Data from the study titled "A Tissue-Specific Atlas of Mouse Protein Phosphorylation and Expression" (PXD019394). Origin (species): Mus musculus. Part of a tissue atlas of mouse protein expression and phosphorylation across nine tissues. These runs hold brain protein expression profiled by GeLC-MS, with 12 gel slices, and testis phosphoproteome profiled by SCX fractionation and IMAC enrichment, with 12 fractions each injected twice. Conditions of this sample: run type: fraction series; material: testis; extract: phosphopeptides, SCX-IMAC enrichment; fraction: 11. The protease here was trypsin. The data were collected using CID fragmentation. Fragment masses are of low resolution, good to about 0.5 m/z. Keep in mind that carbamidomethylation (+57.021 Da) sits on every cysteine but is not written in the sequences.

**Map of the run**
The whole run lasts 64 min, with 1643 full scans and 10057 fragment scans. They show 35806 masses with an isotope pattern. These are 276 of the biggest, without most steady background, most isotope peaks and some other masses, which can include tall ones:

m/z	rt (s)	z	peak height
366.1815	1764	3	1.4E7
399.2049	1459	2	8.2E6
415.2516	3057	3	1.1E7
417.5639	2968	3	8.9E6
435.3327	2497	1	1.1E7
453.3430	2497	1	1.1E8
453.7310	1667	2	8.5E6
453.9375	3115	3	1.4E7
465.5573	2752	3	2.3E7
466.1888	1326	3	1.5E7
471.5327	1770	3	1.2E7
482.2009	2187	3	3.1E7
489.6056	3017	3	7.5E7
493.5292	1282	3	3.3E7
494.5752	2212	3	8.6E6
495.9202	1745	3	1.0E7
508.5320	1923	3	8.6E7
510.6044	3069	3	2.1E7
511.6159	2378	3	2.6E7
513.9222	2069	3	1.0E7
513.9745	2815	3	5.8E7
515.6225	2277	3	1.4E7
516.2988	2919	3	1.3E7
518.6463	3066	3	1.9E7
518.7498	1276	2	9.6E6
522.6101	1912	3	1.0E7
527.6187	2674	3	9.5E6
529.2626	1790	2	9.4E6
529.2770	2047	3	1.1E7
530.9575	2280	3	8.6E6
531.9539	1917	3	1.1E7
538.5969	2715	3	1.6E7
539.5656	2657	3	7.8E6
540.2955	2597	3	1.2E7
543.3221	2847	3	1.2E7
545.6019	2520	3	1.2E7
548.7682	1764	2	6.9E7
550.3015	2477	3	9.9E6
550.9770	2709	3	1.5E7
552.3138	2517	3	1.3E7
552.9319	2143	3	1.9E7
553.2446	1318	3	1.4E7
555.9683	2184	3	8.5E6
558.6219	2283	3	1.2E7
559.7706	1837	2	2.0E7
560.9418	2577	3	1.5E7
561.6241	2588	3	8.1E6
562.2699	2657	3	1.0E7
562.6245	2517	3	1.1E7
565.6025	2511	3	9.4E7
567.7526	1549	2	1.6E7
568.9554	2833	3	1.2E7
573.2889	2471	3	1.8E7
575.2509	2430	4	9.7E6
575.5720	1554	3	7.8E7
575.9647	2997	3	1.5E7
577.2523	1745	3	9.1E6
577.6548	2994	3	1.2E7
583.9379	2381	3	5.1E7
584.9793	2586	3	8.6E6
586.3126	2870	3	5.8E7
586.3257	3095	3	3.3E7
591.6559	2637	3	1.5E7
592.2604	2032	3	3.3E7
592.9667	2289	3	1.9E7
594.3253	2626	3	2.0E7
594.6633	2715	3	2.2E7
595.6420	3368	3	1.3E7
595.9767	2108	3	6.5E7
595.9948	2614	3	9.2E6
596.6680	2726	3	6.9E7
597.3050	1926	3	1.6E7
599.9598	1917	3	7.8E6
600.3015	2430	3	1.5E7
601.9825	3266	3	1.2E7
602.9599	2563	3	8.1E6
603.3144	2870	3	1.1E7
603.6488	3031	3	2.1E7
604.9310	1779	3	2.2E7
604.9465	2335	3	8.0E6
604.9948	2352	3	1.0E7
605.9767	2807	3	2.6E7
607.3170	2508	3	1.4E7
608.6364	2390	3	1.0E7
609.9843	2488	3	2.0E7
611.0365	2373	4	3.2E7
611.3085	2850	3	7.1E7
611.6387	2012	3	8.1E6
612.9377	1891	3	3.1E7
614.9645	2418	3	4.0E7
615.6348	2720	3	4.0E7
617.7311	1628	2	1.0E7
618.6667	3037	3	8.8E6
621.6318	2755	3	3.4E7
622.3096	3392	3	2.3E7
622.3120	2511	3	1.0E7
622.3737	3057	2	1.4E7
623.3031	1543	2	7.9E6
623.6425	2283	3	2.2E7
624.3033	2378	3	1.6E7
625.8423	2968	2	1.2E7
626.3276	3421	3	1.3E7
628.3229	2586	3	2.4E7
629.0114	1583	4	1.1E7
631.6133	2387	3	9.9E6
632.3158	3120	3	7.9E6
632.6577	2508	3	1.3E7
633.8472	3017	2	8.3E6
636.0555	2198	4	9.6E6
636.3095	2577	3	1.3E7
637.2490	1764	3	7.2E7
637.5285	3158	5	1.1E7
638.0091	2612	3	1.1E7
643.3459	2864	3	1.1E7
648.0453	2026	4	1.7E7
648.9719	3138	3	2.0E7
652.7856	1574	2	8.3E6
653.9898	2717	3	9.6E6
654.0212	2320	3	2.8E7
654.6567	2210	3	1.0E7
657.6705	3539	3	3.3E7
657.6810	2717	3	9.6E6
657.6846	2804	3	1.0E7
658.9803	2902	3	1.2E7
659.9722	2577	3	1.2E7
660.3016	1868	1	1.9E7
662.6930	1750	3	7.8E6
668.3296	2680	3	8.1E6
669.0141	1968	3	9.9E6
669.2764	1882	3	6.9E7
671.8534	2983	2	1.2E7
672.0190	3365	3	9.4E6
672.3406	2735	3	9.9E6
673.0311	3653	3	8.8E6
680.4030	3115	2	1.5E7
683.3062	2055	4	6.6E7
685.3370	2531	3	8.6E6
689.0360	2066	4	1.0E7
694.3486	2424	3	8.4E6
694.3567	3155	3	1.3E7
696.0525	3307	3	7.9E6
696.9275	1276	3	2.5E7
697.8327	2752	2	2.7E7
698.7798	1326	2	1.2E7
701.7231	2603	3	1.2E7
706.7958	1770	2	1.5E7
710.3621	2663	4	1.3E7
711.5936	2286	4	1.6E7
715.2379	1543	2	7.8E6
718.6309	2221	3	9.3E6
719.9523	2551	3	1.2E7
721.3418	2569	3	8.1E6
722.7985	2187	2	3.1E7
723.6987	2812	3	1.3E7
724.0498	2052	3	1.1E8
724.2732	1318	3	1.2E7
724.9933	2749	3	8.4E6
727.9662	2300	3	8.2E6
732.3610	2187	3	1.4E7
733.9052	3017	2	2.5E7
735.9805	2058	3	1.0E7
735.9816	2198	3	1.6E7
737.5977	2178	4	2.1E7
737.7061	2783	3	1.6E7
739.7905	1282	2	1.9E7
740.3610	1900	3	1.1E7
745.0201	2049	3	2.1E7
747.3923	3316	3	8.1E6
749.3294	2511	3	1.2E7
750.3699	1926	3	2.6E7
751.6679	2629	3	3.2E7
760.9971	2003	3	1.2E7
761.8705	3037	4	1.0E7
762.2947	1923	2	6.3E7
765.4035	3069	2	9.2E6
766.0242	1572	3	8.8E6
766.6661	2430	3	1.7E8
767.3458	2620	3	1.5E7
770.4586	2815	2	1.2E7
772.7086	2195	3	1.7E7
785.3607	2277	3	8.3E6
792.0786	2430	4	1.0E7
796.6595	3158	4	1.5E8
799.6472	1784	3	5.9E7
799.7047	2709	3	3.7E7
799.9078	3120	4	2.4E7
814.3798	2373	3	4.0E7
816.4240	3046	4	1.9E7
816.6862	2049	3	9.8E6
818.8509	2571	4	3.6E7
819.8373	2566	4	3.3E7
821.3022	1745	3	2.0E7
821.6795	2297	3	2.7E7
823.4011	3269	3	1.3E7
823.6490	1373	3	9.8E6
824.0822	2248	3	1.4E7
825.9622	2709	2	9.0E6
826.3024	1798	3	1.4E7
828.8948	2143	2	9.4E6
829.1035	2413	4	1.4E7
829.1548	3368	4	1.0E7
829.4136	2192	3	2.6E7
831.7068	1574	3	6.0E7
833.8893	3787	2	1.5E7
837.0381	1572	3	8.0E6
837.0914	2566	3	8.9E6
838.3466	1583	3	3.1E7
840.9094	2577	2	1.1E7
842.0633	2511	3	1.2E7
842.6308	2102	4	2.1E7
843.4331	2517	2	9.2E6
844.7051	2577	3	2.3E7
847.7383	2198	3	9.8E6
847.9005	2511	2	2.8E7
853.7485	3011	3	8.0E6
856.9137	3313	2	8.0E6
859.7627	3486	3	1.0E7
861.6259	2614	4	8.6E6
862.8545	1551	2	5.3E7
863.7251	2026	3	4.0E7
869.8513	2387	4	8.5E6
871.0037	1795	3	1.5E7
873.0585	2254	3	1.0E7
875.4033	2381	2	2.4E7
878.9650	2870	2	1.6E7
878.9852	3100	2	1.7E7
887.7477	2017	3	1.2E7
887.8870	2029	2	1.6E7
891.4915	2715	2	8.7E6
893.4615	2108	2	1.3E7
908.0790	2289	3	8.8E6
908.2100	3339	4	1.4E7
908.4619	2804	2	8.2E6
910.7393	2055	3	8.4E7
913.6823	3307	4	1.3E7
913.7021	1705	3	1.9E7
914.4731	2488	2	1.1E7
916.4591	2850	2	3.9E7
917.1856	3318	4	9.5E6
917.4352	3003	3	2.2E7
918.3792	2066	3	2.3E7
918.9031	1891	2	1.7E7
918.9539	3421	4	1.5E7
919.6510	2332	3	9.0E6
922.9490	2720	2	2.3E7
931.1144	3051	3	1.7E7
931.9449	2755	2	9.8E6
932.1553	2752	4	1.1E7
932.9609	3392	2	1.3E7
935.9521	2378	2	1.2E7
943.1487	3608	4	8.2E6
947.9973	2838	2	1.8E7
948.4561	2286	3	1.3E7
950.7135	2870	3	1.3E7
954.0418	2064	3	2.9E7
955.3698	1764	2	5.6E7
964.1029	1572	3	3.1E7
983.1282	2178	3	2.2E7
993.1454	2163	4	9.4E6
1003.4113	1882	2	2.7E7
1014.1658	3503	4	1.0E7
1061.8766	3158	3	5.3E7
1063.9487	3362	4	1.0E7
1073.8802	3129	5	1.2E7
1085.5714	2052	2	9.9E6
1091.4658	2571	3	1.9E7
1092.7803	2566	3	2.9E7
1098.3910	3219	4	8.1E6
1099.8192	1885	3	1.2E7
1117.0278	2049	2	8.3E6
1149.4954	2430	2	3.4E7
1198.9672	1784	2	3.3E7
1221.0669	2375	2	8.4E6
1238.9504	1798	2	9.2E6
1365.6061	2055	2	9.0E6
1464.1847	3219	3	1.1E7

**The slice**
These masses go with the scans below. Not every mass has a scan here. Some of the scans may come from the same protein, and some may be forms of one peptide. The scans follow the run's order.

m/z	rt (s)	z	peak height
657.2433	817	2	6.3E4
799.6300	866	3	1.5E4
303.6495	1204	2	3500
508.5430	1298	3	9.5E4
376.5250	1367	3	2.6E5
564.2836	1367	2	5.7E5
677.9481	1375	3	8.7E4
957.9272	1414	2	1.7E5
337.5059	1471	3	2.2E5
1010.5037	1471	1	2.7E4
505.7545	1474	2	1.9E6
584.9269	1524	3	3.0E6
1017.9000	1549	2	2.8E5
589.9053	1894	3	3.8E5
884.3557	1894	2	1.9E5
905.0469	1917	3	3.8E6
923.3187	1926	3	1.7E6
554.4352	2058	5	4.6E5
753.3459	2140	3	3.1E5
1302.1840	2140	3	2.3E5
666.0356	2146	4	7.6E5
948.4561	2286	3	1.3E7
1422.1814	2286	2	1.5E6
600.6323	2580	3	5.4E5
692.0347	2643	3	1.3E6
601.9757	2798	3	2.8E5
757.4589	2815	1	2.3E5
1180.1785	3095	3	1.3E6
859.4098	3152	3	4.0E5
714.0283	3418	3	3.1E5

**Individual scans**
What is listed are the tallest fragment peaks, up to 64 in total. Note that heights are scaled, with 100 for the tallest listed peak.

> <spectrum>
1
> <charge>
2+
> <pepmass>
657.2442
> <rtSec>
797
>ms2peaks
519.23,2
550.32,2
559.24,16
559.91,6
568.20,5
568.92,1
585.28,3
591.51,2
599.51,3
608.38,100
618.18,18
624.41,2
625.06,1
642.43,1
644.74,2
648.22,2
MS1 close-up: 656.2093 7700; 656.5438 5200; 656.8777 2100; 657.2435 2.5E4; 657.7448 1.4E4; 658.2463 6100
Ions assigned: no ion series assigned
Top hit: unknown

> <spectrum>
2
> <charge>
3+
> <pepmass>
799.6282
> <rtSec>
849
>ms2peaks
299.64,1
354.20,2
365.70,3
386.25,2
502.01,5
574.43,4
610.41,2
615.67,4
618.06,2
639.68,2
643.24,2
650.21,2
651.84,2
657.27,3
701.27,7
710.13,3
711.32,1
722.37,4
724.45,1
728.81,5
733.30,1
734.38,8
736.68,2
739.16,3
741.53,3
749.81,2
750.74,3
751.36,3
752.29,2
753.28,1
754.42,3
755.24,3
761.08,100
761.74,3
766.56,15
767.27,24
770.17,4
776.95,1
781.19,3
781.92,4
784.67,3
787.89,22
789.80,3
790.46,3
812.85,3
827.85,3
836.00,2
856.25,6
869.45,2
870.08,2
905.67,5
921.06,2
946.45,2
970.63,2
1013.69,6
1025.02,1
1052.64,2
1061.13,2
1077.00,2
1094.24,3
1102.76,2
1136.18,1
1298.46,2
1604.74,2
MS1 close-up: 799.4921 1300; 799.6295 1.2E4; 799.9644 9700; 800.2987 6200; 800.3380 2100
Ions assigned:
m/z 365.70: y6^2
m/z 386.25: y3-H2O
m/z 741.53: b13^2
m/z 755.24: b7-H2O
m/z 767.27: precursor-H3PO4^3
m/z 812.85: y14^2
m/z 827.85: y15-H3PO4^2
m/z 856.25: y16-H3PO4^2
m/z 905.67: y16^2
m/z 1013.69: y18^2
Top hit: ENQSEGKGS[+79.9663]DS[+79.9663]DSEGDNPEKK (leaning); or ENQSEGKGS[+79.9663]DSDS[+79.9663]EGDNPEKK (doubtful)
Localization is not certain.

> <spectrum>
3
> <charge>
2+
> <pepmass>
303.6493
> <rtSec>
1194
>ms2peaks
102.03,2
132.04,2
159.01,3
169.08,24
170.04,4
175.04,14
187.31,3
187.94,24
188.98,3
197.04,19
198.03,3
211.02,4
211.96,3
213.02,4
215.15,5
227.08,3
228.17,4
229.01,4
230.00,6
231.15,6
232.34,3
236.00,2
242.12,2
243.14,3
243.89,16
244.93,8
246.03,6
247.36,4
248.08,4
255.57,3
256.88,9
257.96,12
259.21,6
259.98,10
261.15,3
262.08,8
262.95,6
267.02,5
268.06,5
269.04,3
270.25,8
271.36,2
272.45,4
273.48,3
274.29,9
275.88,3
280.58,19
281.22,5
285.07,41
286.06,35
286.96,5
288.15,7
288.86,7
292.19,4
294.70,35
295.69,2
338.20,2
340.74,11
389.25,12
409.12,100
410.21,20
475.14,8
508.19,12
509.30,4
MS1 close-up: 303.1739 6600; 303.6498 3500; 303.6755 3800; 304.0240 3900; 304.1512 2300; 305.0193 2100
Ions assigned: no ion series assigned
Top hit: no reliable match

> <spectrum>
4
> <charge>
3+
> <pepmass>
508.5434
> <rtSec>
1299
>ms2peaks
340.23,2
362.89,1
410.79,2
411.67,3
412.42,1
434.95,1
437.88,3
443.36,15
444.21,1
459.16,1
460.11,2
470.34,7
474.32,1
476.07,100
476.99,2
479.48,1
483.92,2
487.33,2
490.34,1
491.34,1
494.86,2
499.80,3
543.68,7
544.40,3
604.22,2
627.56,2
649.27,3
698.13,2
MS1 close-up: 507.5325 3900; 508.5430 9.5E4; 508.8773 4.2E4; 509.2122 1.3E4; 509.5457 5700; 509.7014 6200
Ions assigned: no ion series assigned
Top hit: unidentified

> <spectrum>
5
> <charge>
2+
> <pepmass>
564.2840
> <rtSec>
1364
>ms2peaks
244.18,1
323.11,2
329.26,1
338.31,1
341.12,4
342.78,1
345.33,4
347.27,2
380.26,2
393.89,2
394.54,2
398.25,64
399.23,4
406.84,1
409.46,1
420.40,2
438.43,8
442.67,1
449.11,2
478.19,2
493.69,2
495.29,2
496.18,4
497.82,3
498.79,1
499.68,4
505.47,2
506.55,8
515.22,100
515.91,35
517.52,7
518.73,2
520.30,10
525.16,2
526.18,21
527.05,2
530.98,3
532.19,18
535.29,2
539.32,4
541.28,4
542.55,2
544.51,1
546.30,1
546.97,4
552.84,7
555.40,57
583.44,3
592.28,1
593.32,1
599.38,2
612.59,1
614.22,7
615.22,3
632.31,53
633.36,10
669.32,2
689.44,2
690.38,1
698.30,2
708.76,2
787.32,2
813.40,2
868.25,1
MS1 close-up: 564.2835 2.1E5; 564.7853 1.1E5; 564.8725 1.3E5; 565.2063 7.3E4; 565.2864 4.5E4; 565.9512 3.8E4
Ions assigned:
m/z 341.12: y3
m/z 398.25: b4-H3PO4
m/z 399.23: b4-H3PO4+i
m/z 438.43: y4
m/z 496.18: b4
m/z 515.22: precursor-H3PO4^2
m/z 555.40: precursor-H2O^2
m/z 592.28: b6-H3PO4
m/z 632.31: y6
m/z 633.36: y6+i
m/z 689.44: b7-H3PO4
Top hit: RTAS[+79.9663]PPPPPK (fairly confident)

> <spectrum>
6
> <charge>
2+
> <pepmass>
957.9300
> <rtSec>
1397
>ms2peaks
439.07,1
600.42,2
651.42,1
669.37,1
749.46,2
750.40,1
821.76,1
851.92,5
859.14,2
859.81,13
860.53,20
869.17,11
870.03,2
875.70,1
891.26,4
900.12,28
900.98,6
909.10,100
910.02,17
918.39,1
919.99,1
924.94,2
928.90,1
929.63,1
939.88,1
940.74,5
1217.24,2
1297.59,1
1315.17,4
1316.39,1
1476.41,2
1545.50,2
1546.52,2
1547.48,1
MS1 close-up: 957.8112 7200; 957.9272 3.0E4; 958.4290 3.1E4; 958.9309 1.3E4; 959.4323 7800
Ions assigned:
m/z 439.07: y3
m/z 600.42: b6
m/z 651.42: y6-H3PO4
m/z 909.10: precursor-H3PO4^2
m/z 1545.50: b15-H3PO4
m/z 1546.52: b15-H3PO4+i
Top hit: SVGKVEPSSQS[+79.9663]PGRS[+79.9663]PR (tentative); or SVGKVEPS[+79.9663]SQSPGRS[+79.9663]PR (doubtful); or SVGKVEPSS[+79.9663]QSPGRS[+79.9663]PR (doubtful)
Localization is not certain.

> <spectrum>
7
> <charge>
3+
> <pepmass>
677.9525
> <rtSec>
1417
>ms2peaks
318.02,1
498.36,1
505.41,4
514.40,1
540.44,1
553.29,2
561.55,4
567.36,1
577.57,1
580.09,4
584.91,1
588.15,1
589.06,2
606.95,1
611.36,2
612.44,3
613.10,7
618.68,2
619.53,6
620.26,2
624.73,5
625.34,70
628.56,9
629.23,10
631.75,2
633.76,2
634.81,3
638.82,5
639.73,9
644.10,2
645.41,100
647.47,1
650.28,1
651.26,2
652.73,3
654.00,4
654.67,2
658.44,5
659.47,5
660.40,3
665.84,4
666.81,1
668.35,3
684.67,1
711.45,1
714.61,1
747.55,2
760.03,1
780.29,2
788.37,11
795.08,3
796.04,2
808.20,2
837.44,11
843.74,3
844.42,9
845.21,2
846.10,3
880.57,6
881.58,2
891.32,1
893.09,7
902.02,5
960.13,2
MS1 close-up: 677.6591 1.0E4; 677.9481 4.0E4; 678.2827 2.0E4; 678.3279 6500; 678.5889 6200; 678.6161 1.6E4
Ions assigned:
m/z 505.41: y8^2
m/z 625.34: b11^2
m/z 629.23: b16^3
m/z 645.41: precursor-H3PO4^3
m/z 788.37: y14-H3PO4^2
m/z 837.44: y14^2
m/z 846.10: b15-H3PO4^2
m/z 902.02: y15^2
Top hit: TKEPEEAAS[+79.9663]PESERS[+79.9663]PK (leaning); or TKEPEEAAS[+79.9663]PES[+79.9663]ERSPK (doubtful)
Localization is not certain.

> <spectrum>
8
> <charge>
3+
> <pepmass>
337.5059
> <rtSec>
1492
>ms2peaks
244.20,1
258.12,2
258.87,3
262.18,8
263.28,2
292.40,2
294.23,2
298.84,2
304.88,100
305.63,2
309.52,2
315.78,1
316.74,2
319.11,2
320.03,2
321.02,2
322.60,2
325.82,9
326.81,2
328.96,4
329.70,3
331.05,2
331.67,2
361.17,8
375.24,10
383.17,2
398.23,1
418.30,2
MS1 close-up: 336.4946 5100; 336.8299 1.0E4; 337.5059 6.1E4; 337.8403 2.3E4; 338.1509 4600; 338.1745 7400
Ions assigned:
m/z 258.12: y5^2
m/z 262.18: y2
m/z 304.88: precursor-H3PO4^3
m/z 325.82: b6^2
m/z 361.17: y3
m/z 375.24: b7^2
Top hit: KSLS[+79.9663]PGVSR (fairly confident)

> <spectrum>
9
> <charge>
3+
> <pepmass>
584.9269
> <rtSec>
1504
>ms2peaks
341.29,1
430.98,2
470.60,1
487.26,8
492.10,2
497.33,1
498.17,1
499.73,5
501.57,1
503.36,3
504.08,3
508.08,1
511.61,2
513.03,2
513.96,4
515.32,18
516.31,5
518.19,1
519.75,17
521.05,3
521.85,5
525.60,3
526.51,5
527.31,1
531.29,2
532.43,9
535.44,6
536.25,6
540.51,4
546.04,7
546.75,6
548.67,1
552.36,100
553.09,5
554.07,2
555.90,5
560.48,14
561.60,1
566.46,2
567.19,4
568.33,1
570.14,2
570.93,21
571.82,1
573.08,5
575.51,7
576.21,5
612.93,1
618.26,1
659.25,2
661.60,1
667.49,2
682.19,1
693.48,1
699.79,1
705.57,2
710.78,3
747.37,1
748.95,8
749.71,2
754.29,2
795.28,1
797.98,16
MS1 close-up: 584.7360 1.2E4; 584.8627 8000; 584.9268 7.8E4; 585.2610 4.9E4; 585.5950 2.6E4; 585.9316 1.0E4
Ions assigned:
m/z 430.98: b9-H3PO4^2
m/z 487.26: b10-H3PO4^2
m/z 515.32: y5
m/z 516.31: y5+i
m/z 532.43: y14^3
m/z 536.25: b10^2
m/z 552.36: precursor-H3PO4^3
m/z 570.93: b11-H3PO4^2
m/z 667.49: y11^2
m/z 710.78: y12^2
m/z 748.95: y14-H3PO4^2
m/z 754.29: y13^2
m/z 797.98: y14^2
Top hit: SASSSS[+79.9663]RKSLS[+79.9663]PGVSR (tentative); or SASSSSRKS[+79.9663]LS[+79.9663]PGVSR (doubtful); or SASSS[+79.9663]SRKSLS[+79.9663]PGVSR (doubtful)
Localization is not certain.

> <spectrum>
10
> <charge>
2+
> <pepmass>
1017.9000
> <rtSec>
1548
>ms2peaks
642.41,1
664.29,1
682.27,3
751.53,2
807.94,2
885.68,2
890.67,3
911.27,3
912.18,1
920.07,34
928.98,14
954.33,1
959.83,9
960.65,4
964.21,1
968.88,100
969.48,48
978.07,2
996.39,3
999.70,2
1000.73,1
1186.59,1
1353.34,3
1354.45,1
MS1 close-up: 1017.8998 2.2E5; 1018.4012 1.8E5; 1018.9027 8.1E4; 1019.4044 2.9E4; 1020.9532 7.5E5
Ions assigned:
m/z 642.41: y5
m/z 664.29: b5-H2O
m/z 682.27: b5
m/z 968.88: precursor-H3PO4^2
m/z 996.39: y8-H2O
Top hit: SRS[+79.9663]RDS[+79.9663]GDENEPIQER (tentative); or S[+79.9663]RSRDS[+79.9663]GDENEPIQER (doubtful); or S[+79.9663]RS[+79.9663]RDSGDENEPIQER (doubtful)
Localization is not certain.

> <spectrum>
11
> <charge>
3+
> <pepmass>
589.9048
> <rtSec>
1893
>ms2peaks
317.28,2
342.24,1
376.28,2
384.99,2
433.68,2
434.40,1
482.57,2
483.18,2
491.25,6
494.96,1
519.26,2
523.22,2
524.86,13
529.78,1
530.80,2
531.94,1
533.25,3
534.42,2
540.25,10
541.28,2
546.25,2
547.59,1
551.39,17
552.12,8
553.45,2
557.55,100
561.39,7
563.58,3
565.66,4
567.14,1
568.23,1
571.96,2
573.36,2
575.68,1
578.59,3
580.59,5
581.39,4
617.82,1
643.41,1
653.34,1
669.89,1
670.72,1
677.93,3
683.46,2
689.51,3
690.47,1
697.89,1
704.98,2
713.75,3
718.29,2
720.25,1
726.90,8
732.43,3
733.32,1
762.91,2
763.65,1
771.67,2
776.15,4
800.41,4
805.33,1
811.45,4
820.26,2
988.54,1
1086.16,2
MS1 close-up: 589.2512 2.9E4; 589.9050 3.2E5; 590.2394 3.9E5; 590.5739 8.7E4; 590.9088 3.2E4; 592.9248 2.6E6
Ions assigned:
m/z 317.28: y3
m/z 376.28: b6-H3PO4^2
m/z 433.68: b7-H3PO4^2
m/z 491.25: b8-H3PO4^2
m/z 540.25: b8^2
m/z 557.55: precursor-H3PO4^3
m/z 561.39: y5
m/z 689.51: y6
m/z 690.47: y6+i
m/z 776.15: b12^2
Top hit: KDRS[+79.9663]DS[+79.9663]DDQMLVAK (confident)

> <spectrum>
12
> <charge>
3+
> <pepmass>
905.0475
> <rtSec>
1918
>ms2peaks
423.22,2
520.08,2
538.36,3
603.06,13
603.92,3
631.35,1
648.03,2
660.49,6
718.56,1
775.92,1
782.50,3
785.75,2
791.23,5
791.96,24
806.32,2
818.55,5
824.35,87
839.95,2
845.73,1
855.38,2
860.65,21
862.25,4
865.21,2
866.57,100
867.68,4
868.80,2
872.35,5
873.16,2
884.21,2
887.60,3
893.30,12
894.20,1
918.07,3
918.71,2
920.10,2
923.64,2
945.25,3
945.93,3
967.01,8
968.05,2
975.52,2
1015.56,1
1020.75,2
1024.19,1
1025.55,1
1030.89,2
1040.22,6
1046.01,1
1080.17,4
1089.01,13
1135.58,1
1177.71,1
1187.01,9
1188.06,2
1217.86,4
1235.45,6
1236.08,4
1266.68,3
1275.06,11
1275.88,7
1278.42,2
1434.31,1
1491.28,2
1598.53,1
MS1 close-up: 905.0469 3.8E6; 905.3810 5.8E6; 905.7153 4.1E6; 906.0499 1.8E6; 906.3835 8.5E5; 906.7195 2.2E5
Ions assigned:
m/z 538.36: y4
m/z 603.06: y10^2
m/z 660.49: y11^2
m/z 782.50: y13^2
m/z 791.96: y20^3
m/z 806.32: y7
m/z 824.35: y21^3
m/z 839.95: y14^2
m/z 862.25: y22^3
m/z 918.07: y16-H3PO4^2
m/z 923.64: y15^2
m/z 967.01: y16^2
m/z 975.52: y17-H3PO4^2
m/z 1187.01: y20^2
m/z 1275.06: b22-H2O^2
Top hit: ENPPVEDSS[+79.9663]DEDDKRNPGNLYDK (leaning); or ENPPVEDS[+79.9663]SDEDDKRNPGNLYDK (doubtful)
Localization is not certain.

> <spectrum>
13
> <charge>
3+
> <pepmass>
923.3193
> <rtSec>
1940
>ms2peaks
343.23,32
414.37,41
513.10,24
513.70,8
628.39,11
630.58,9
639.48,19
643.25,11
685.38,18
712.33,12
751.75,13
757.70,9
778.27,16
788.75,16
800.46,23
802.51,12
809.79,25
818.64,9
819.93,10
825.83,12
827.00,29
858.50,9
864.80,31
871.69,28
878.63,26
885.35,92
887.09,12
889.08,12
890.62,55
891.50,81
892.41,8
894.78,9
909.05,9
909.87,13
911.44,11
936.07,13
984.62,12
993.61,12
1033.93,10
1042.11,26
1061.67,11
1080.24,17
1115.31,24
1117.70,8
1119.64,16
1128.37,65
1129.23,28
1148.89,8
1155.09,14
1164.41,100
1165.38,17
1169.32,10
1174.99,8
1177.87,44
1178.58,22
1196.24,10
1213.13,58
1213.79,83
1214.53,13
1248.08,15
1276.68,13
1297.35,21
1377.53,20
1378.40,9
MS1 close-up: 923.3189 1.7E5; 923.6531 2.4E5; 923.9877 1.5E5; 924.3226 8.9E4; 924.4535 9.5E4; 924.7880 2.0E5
Ions assigned:
m/z 343.23: y3
m/z 414.37: y4
m/z 628.39: y6
m/z 685.38: y7
m/z 712.33: b5
m/z 751.75: y14^2
m/z 778.27: b12-H3PO4^2
m/z 800.46: y8
m/z 890.62: precursor-H3PO4^3
m/z 911.44: y9-H2O or b14-H2O^2
m/z 936.07: b15-H3PO4^2
m/z 993.61: b16-H3PO4^2
m/z 1128.37: b18^2
m/z 1164.41: b20-H3PO4^2
m/z 1177.87: b19^2
m/z 1213.13: b21-H3PO4^2
m/z 1213.79: b20^2
m/z 1297.35: b10-H3PO4 or b22^2
Top hit: EHYS[+79.9663]DS[+79.9663]EEEEEEGEEDGDVAPAR (tentative); or EHY[+79.9663]SDS[+79.9663]EEEEEEGEEDGDVAPAR (doubtful); or EHY[+79.9663]S[+79.9663]DSEEEEEEGEEDGDVAPAR (doubtful)
Localization is not certain.

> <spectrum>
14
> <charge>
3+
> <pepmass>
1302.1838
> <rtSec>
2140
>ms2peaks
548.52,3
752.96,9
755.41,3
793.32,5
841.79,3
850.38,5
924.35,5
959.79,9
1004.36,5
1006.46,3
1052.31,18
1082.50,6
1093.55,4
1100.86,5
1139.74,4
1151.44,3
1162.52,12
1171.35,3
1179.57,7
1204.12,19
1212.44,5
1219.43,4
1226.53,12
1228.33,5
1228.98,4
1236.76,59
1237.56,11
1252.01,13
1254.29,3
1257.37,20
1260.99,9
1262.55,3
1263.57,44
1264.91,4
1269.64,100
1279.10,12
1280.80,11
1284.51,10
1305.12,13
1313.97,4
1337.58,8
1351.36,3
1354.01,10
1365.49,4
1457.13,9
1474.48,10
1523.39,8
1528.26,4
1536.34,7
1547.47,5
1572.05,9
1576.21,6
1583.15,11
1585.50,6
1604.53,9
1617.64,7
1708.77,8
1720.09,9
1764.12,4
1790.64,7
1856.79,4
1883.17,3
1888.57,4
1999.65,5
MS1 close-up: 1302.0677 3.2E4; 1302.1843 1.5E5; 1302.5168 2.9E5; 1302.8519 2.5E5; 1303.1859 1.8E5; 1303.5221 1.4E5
Ions assigned:
m/z 793.32: b7-H2O
m/z 850.38: y8
m/z 924.35: b8
m/z 959.79: b18^2
m/z 1004.36: y10-H2O
m/z 1052.31: b9
m/z 1082.50: b10-H3PO4
m/z 1151.44: y11
m/z 1162.52: b10-H2O
m/z 1212.44: y34^3
m/z 1228.33: y23^2
m/z 1263.57: b24-H3PO4^2 or y12-NH3
m/z 1269.64: precursor-H3PO4^3
m/z 1279.10: y24^2
m/z 1284.51: b23^2
m/z 1313.97: y26-H3PO4^2
m/z 1337.58: y13
m/z 1354.01: y26-H2O^2
m/z 1523.39: y15
m/z 1528.26: b28^2
m/z 1536.34: b29-H3PO4^2
m/z 1547.47: y29^2
m/z 1583.15: y30^2
m/z 1585.50: b29^2
m/z 1617.64: y31-H3PO4^2
m/z 1708.77: b33-H3PO4^2
m/z 1888.57: y18-H3PO4
Top hit: RLSESS[+79.9663]ALKQPATPTAAES[+79.9663]S[+79.9663]EGEGEEGDDGGETESR (doubtful); or RLS[+79.9663]ESSALKQPATPTAAES[+79.9663]S[+79.9663]EGEGEEGDDGGETESR (doubtful); or RLSES[+79.9663]SALKQPATPTAAES[+79.9663]S[+79.9663]EGEGEEGDDGGETESR (doubtful)
Localization is not certain.

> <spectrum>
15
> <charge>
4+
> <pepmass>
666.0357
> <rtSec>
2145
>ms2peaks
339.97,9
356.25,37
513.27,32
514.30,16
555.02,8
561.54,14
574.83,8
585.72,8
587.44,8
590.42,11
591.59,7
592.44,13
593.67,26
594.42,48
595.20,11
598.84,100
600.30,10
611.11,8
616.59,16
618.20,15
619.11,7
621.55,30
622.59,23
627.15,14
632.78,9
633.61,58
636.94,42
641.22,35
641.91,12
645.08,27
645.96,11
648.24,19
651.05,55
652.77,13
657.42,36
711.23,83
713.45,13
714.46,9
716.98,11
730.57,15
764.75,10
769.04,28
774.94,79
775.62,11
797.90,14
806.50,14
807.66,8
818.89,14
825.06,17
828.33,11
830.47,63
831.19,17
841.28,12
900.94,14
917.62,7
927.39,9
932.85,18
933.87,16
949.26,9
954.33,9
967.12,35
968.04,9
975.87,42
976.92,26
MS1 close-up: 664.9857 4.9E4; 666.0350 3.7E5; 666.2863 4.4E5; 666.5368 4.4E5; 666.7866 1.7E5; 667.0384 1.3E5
Ions assigned:
m/z 339.97: b3
m/z 356.25: y7^2
m/z 513.27: y5
m/z 600.30: b7-H3PO4
m/z 611.11: b6
m/z 641.22: precursor-H3PO4^4
m/z 711.23: y7
m/z 774.94: y23^3
m/z 830.47: y24^3
m/z 917.62: b18-H2O^2
m/z 932.85: y18^2
m/z 967.12: b19-H2O^2
m/z 975.87: b19^2
Top hit: ATS[+79.9663]PSSSVSGDFDDGHHSVPTPGPSR (tentative); or ATSPS[+79.9663]SSVSGDFDDGHHSVPTPGPSR (doubtful); or ATSPSSS[+79.9663]VSGDFDDGHHSVPTPGPSR (doubtful); or ATSPSSSVS[+79.9663]GDFDDGHHSVPTPGPSR (doubtful)
Localization is not certain.

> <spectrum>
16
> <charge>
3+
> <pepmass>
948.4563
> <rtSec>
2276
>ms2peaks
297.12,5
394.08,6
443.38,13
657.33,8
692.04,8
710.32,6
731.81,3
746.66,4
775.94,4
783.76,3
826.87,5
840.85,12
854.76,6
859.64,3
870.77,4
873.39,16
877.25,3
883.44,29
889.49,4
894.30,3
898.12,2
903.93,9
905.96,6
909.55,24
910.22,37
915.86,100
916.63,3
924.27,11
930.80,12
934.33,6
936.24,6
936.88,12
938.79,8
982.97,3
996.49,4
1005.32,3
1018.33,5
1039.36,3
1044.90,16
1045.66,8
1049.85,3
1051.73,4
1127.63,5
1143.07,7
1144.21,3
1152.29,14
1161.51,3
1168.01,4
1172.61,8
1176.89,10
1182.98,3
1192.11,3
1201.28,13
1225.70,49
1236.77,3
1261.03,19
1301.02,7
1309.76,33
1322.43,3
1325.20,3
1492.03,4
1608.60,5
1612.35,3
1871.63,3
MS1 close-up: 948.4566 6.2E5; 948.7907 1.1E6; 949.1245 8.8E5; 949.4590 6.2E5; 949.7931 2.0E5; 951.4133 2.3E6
Ions assigned:
m/z 394.08: b4
m/z 443.38: y4
m/z 657.33: b7-H3PO4
m/z 710.32: y7
m/z 731.81: y13^2
m/z 840.85: y24-H3PO4^3
m/z 873.39: y25-H3PO4^3 or y24^3
m/z 898.12: y17-H3PO4^2
m/z 905.96: y25^3
m/z 915.86: precursor-H3PO4^3
m/z 1018.33: b19-H3PO4^2
m/z 1044.90: y19^2
m/z 1152.29: b22-H3PO4^2
m/z 1168.01: y21-H2O^2
m/z 1176.89: y21^2 or y22-H3PO4^2
m/z 1192.11: b22-H2O^2
m/z 1201.28: b22^2
m/z 1225.70: y22^2
m/z 1261.03: y23^2
m/z 1309.76: y24^2
Top hit: KPPAPPS[+79.9663]PVQSQSPSTNWS[+79.9663]PAVPAKK (leaning); or KPPAPPS[+79.9663]PVQSQS[+79.9663]PSTNWSPAVPAKK (doubtful)
Localization is not certain.

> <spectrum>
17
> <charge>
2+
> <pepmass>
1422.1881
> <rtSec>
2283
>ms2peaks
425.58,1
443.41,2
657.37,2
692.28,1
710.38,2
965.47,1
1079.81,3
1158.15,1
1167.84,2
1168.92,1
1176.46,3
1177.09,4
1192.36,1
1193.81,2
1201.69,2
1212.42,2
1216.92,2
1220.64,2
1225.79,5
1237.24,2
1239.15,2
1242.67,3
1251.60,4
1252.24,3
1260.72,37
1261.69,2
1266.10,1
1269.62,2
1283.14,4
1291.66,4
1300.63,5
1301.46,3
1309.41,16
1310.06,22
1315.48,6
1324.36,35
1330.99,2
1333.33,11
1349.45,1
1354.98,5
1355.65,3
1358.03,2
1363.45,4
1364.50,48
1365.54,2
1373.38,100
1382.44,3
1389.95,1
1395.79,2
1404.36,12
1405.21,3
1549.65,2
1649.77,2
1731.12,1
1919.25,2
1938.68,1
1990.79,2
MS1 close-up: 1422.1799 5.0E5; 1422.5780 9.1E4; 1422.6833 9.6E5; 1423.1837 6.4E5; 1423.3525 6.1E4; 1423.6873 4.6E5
Ions assigned: no ion series assigned
Top hit: no peptide assigned

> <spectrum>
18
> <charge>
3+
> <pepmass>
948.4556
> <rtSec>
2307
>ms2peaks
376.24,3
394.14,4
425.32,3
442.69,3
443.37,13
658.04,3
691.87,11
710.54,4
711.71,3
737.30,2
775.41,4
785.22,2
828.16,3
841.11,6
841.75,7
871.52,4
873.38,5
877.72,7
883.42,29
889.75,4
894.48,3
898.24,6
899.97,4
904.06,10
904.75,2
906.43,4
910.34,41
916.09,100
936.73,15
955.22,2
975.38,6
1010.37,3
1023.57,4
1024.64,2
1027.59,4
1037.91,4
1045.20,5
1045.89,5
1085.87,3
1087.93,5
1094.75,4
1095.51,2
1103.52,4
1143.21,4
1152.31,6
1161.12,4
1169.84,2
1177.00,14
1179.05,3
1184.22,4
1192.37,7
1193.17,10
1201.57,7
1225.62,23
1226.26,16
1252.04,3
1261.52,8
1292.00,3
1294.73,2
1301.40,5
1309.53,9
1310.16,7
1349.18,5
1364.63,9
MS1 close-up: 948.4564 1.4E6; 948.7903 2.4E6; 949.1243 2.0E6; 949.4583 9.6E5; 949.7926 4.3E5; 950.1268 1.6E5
Ions assigned:
m/z 376.24: b4-H2O
m/z 394.14: b4
m/z 425.32: y4-H2O
m/z 443.37: y4
m/z 710.54: y7
m/z 737.30: b7-H2O
m/z 775.41: y14^2
m/z 916.09: precursor-H3PO4^3
m/z 1045.20: y19^2
m/z 1152.31: b22-H3PO4^2
m/z 1177.00: y21^2
m/z 1225.62: y22^2
m/z 1261.52: y23^2 or y11-NH3
m/z 1294.73: b12
m/z 1309.53: y24^2 or y25-H3PO4^2
m/z 1364.63: b13-NH3 or y13-H3PO4
Top hit: KPPAPPS[+79.9663]PVQSQSPSTNWS[+79.9663]PAVPAKK (tentative); or KPPAPPS[+79.9663]PVQSQS[+79.9663]PSTNWSPAVPAKK (doubtful); or KPPAPPSPVQS[+79.9663]QSPSTNWS[+79.9663]PAVPAKK (doubtful)
Localization is not certain.

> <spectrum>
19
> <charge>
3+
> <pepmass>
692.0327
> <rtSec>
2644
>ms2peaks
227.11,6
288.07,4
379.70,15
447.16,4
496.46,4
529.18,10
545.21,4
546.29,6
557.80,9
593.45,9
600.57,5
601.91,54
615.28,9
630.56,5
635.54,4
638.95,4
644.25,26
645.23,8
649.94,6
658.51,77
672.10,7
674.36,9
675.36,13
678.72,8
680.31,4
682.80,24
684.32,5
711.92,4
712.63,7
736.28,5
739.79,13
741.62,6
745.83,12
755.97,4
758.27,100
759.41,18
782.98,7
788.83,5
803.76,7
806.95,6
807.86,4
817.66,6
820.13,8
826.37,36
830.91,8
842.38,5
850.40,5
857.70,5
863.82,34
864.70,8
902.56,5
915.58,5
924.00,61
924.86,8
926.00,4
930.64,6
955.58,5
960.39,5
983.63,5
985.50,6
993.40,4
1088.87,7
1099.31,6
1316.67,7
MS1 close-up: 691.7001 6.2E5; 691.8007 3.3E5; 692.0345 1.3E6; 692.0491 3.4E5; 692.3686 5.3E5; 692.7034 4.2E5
Ions assigned:
m/z 227.11: b2
m/z 379.70: y7^2
m/z 601.91: b10^2
m/z 644.25: y6-NH3
m/z 645.23: y6-NH3+i
m/z 658.51: b11^2
m/z 678.72: y12^2
m/z 758.27: y7
m/z 759.41: y7+i
m/z 806.95: y14^2
m/z 850.40: y15^2
m/z 924.00: y16^2
m/z 960.39: b8
m/z 985.50: y9
Top hit: ILFSEKEIQNLPENSPSK as its M+1 isotope (fairly confident)

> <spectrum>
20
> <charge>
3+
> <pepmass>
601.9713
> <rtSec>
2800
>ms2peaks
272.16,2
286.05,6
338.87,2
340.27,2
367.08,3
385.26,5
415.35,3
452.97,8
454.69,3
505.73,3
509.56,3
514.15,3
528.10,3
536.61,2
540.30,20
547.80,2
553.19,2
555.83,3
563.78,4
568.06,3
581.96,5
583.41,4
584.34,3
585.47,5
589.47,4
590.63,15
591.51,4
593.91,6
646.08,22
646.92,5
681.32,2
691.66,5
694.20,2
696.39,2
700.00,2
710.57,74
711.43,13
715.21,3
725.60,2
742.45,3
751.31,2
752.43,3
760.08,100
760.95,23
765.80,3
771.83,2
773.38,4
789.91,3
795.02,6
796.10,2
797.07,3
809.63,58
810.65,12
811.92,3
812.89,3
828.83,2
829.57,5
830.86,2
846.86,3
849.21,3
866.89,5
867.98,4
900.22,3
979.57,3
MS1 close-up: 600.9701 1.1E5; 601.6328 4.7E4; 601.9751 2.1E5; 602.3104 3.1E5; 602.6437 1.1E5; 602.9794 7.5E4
Ions assigned:
m/z 286.05: b3
m/z 385.26: b4
m/z 452.97: y8^2
m/z 514.15: b5
m/z 540.30: y14^3
m/z 590.63: y5
m/z 591.51: y5+i
m/z 646.08: y11^2
m/z 710.57: y12^2
m/z 760.08: y13^2
m/z 809.63: y14^2
Top hit: ADVVESWIGEKENSLK (fairly confident)

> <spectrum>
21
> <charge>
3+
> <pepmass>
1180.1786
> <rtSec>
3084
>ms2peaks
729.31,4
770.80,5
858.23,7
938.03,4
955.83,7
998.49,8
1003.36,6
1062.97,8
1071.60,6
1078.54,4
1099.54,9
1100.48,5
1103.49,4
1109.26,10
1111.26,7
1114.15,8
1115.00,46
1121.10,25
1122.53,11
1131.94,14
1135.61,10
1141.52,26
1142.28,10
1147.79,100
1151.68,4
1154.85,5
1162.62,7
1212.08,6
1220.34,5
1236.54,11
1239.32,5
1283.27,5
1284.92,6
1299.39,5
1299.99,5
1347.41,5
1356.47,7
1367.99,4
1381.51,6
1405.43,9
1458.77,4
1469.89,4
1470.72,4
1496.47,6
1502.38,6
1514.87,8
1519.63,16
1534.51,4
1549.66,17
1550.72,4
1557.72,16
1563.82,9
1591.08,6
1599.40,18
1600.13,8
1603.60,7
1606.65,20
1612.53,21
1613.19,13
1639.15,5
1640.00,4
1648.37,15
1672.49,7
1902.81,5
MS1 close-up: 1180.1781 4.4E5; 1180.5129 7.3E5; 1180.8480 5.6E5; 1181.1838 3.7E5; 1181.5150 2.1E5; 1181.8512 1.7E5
Ions assigned:
m/z 729.31: y6
m/z 998.49: b17^2
m/z 1062.97: b18^2
m/z 1099.54: y9
m/z 1100.48: y9+i
m/z 1114.15: y28^3
m/z 1115.00: b20-H3PO4^2
m/z 1147.79: precursor-H3PO4^3
m/z 1284.92: b22^2
m/z 1356.47: b24-H3PO4^2
m/z 1405.43: b24^2
m/z 1519.63: b26^2
m/z 1549.66: b13
m/z 1550.72: b13+i
m/z 1557.72: y27-H3PO4^2
m/z 1563.82: b27-H3PO4^2
m/z 1599.40: b28-H3PO4^2
m/z 1606.65: y27^2
m/z 1612.53: b27^2
m/z 1648.37: b28^2
m/z 1902.81: y16
Top hit: VVKPT[+79.9663]PIADHDS[+79.9663]ESDDEEDSLELQEVWAPK (tentative); or VVKPT[+79.9663]PIADHDSES[+79.9663]DDEEDSLELQEVWAPK (doubtful); or VVKPTPIADHDS[+79.9663]ES[+79.9663]DDEEDSLELQEVWAPK (doubtful)
Localization is not certain.

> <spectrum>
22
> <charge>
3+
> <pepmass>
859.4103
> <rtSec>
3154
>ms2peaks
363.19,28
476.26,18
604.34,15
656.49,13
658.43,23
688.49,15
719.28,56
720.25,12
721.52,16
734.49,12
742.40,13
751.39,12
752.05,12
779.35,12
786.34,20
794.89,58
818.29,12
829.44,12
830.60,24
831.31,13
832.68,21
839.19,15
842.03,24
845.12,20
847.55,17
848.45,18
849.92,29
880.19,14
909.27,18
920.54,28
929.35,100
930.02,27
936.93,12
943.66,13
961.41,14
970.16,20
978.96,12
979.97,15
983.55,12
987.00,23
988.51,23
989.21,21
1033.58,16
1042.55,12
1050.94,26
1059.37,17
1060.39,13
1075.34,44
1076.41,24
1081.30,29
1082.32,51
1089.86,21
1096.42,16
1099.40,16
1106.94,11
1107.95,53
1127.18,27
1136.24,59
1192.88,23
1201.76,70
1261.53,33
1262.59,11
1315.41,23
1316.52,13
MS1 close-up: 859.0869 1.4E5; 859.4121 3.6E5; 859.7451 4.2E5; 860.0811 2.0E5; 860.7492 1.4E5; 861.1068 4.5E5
Ions assigned:
m/z 363.19: y3
m/z 476.26: y4
m/z 604.34: y5
m/z 658.43: b12^2
m/z 719.28: y6 or b6
m/z 742.40: b13-H2O^2
m/z 751.39: b13^2
m/z 794.89: y13^2
m/z 818.29: b7
m/z 880.19: y15^2
m/z 920.54: b16-H2O^2 or y16-H2O^2
m/z 929.35: b16^2 or y16^2
m/z 979.97: y17^2
m/z 987.00: b17^2
m/z 988.51: b9
m/z 1050.94: b18^2
m/z 1059.37: b10
m/z 1060.39: b10+i
m/z 1075.34: y9
m/z 1076.41: y9+i
m/z 1107.95: b19^2
m/z 1127.18: b20-H2O^2
m/z 1136.24: b20^2
m/z 1201.76: b21^2
m/z 1261.53: y10
m/z 1262.59: y10+i
m/z 1315.41: b12
m/z 1316.52: b12+i
Top hit: YTEHSTVGLAQQWDQLDQLGMR (confident)

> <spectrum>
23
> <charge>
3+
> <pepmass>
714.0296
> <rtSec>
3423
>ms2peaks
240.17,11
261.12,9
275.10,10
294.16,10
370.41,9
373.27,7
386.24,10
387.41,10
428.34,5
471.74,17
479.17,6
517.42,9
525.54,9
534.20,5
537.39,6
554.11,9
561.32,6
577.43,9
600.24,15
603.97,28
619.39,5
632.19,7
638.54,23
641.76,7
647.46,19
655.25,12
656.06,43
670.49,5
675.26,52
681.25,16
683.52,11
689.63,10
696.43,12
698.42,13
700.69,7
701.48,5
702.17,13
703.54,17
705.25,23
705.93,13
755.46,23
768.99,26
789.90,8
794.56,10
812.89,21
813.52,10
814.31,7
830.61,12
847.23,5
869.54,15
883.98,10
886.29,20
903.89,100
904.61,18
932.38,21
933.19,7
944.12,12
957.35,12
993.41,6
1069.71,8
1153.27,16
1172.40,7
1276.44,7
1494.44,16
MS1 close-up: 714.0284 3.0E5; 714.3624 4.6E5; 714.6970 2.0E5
Ions assigned:
m/z 386.24: y3-H2O
m/z 517.42: y4 or b8^2
m/z 534.20: a4
m/z 554.11: y9^2
m/z 638.54: y11-H2O^2
m/z 656.06: b10^2
m/z 703.54: b11-H2O^2
m/z 768.99: b12^2
m/z 789.90: y13^2
m/z 813.52: y7-NH3
m/z 830.61: y7
m/z 847.23: b6
m/z 886.29: b7-H2O
m/z 903.89: y15^2
m/z 993.41: y8
Top hit: FWDLERGENYILSLQEK (confident)

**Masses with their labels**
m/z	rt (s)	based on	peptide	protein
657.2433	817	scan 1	not assigned	-
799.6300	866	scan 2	ENQSEGKGS[+79.9663]DS[+79.9663]DSEGDNPEKK (site uncertain)	Vps4a
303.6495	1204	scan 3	not assigned	-
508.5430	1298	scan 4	not assigned	-
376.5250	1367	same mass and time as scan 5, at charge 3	RTAS[+79.9663]PPPPPK	Srrm1
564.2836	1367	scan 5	RTAS[+79.9663]PPPPPK	Srrm1
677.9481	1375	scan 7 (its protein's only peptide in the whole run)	TKEPEEAAS[+79.9663]PESERS[+79.9663]PK (uncertain)	Fance, if the peptide is right (rests on one peptide)
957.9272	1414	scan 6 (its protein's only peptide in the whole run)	SVGKVEPSSQS[+79.9663]PGRS[+79.9663]PR (only a guess)	Erc1, if the peptide is right (rests on one peptide)
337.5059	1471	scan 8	KSLS[+79.9663]PGVSR	Acin1
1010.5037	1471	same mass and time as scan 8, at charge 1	KSLS[+79.9663]PGVSR	Acin1
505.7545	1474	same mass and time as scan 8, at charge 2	KSLS[+79.9663]PGVSR	Acin1
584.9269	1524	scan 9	SASSSS[+79.9663]RKSLS[+79.9663]PGVSR (site uncertain)	Acin1
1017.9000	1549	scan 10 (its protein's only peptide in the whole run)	SRS[+79.9663]RDS[+79.9663]GDENEPIQER (site uncertain)	Palld (rests on one peptide)
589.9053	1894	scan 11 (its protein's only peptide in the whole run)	KDRS[+79.9663]DS[+79.9663]DDQMLVAK	Gpatch2 (rests on one peptide)
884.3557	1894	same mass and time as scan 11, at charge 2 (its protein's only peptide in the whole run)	KDRS[+79.9663]DS[+79.9663]DDQMLVAK	Gpatch2 (rests on one peptide)
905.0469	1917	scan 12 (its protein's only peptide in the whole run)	ENPPVEDSS[+79.9663]DEDDKRNPGNLYDK (site uncertain)	Stt3b (rests on one peptide)
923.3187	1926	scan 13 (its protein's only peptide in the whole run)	EHYS[+79.9663]DS[+79.9663]EEEEEEGEEDGDVAPAR (site uncertain)	Lemd3 (rests on one peptide)
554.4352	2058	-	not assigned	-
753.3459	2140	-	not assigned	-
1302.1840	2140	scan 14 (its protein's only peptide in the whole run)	RLSESS[+79.9663]ALKQPATPTAAES[+79.9663]S[+79.9663]EGEGEEGDDGGETESR (only a guess)	Wrnip1, if the peptide is right (rests on one peptide)
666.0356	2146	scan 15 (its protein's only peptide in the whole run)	ATS[+79.9663]PSSSVSGDFDDGHHSVPTPGPSR (only a guess)	Pbrm1, if the peptide is right (rests on one peptide)
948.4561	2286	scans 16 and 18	KPPAPPS[+79.9663]PVQSQSPSTNWS[+79.9663]PAVPAKK (site uncertain)	Srrm1
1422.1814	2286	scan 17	not assigned	-
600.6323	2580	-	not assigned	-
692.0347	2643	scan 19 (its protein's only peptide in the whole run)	ILFSEKEIQNLPENSPSK as its M+1 isotope	Ero1b (rests on one peptide)
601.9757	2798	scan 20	ADVVESWIGEKENSLK	Sptan1
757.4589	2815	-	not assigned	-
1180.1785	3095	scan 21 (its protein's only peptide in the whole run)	VVKPT[+79.9663]PIADHDS[+79.9663]ESDDEEDSLELQEVWAPK (site uncertain)	Fbxo38 (rests on one peptide)
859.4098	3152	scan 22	YTEHSTVGLAQQWDQLDQLGMR	Sptan1
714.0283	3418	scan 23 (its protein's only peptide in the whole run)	FWDLERGENYILSLQEK	Ift140 (rests on one peptide)

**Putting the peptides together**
- Scans 5, 16 and 18: 2 peptides of Serine/arginine repetitive matrix protein 1 (Srrm1, Q52KI8). These scans cover residues 632-641 and 804-829 of its 946 residues.
- Scans 8 and 9: 2 peptides of Apoptotic chromatin condensation inducer in the nucleus (Acin1, Q9JIX8). These scans cover residues 647-662 of its 1338 residues.
- Scans 20 and 22: 2 peptides of Spectrin alpha chain, non-erythrocytic 1 (Sptan1, P16546). These scans cover residues 1985-2000 and 2282-2303 of its 2472 residues.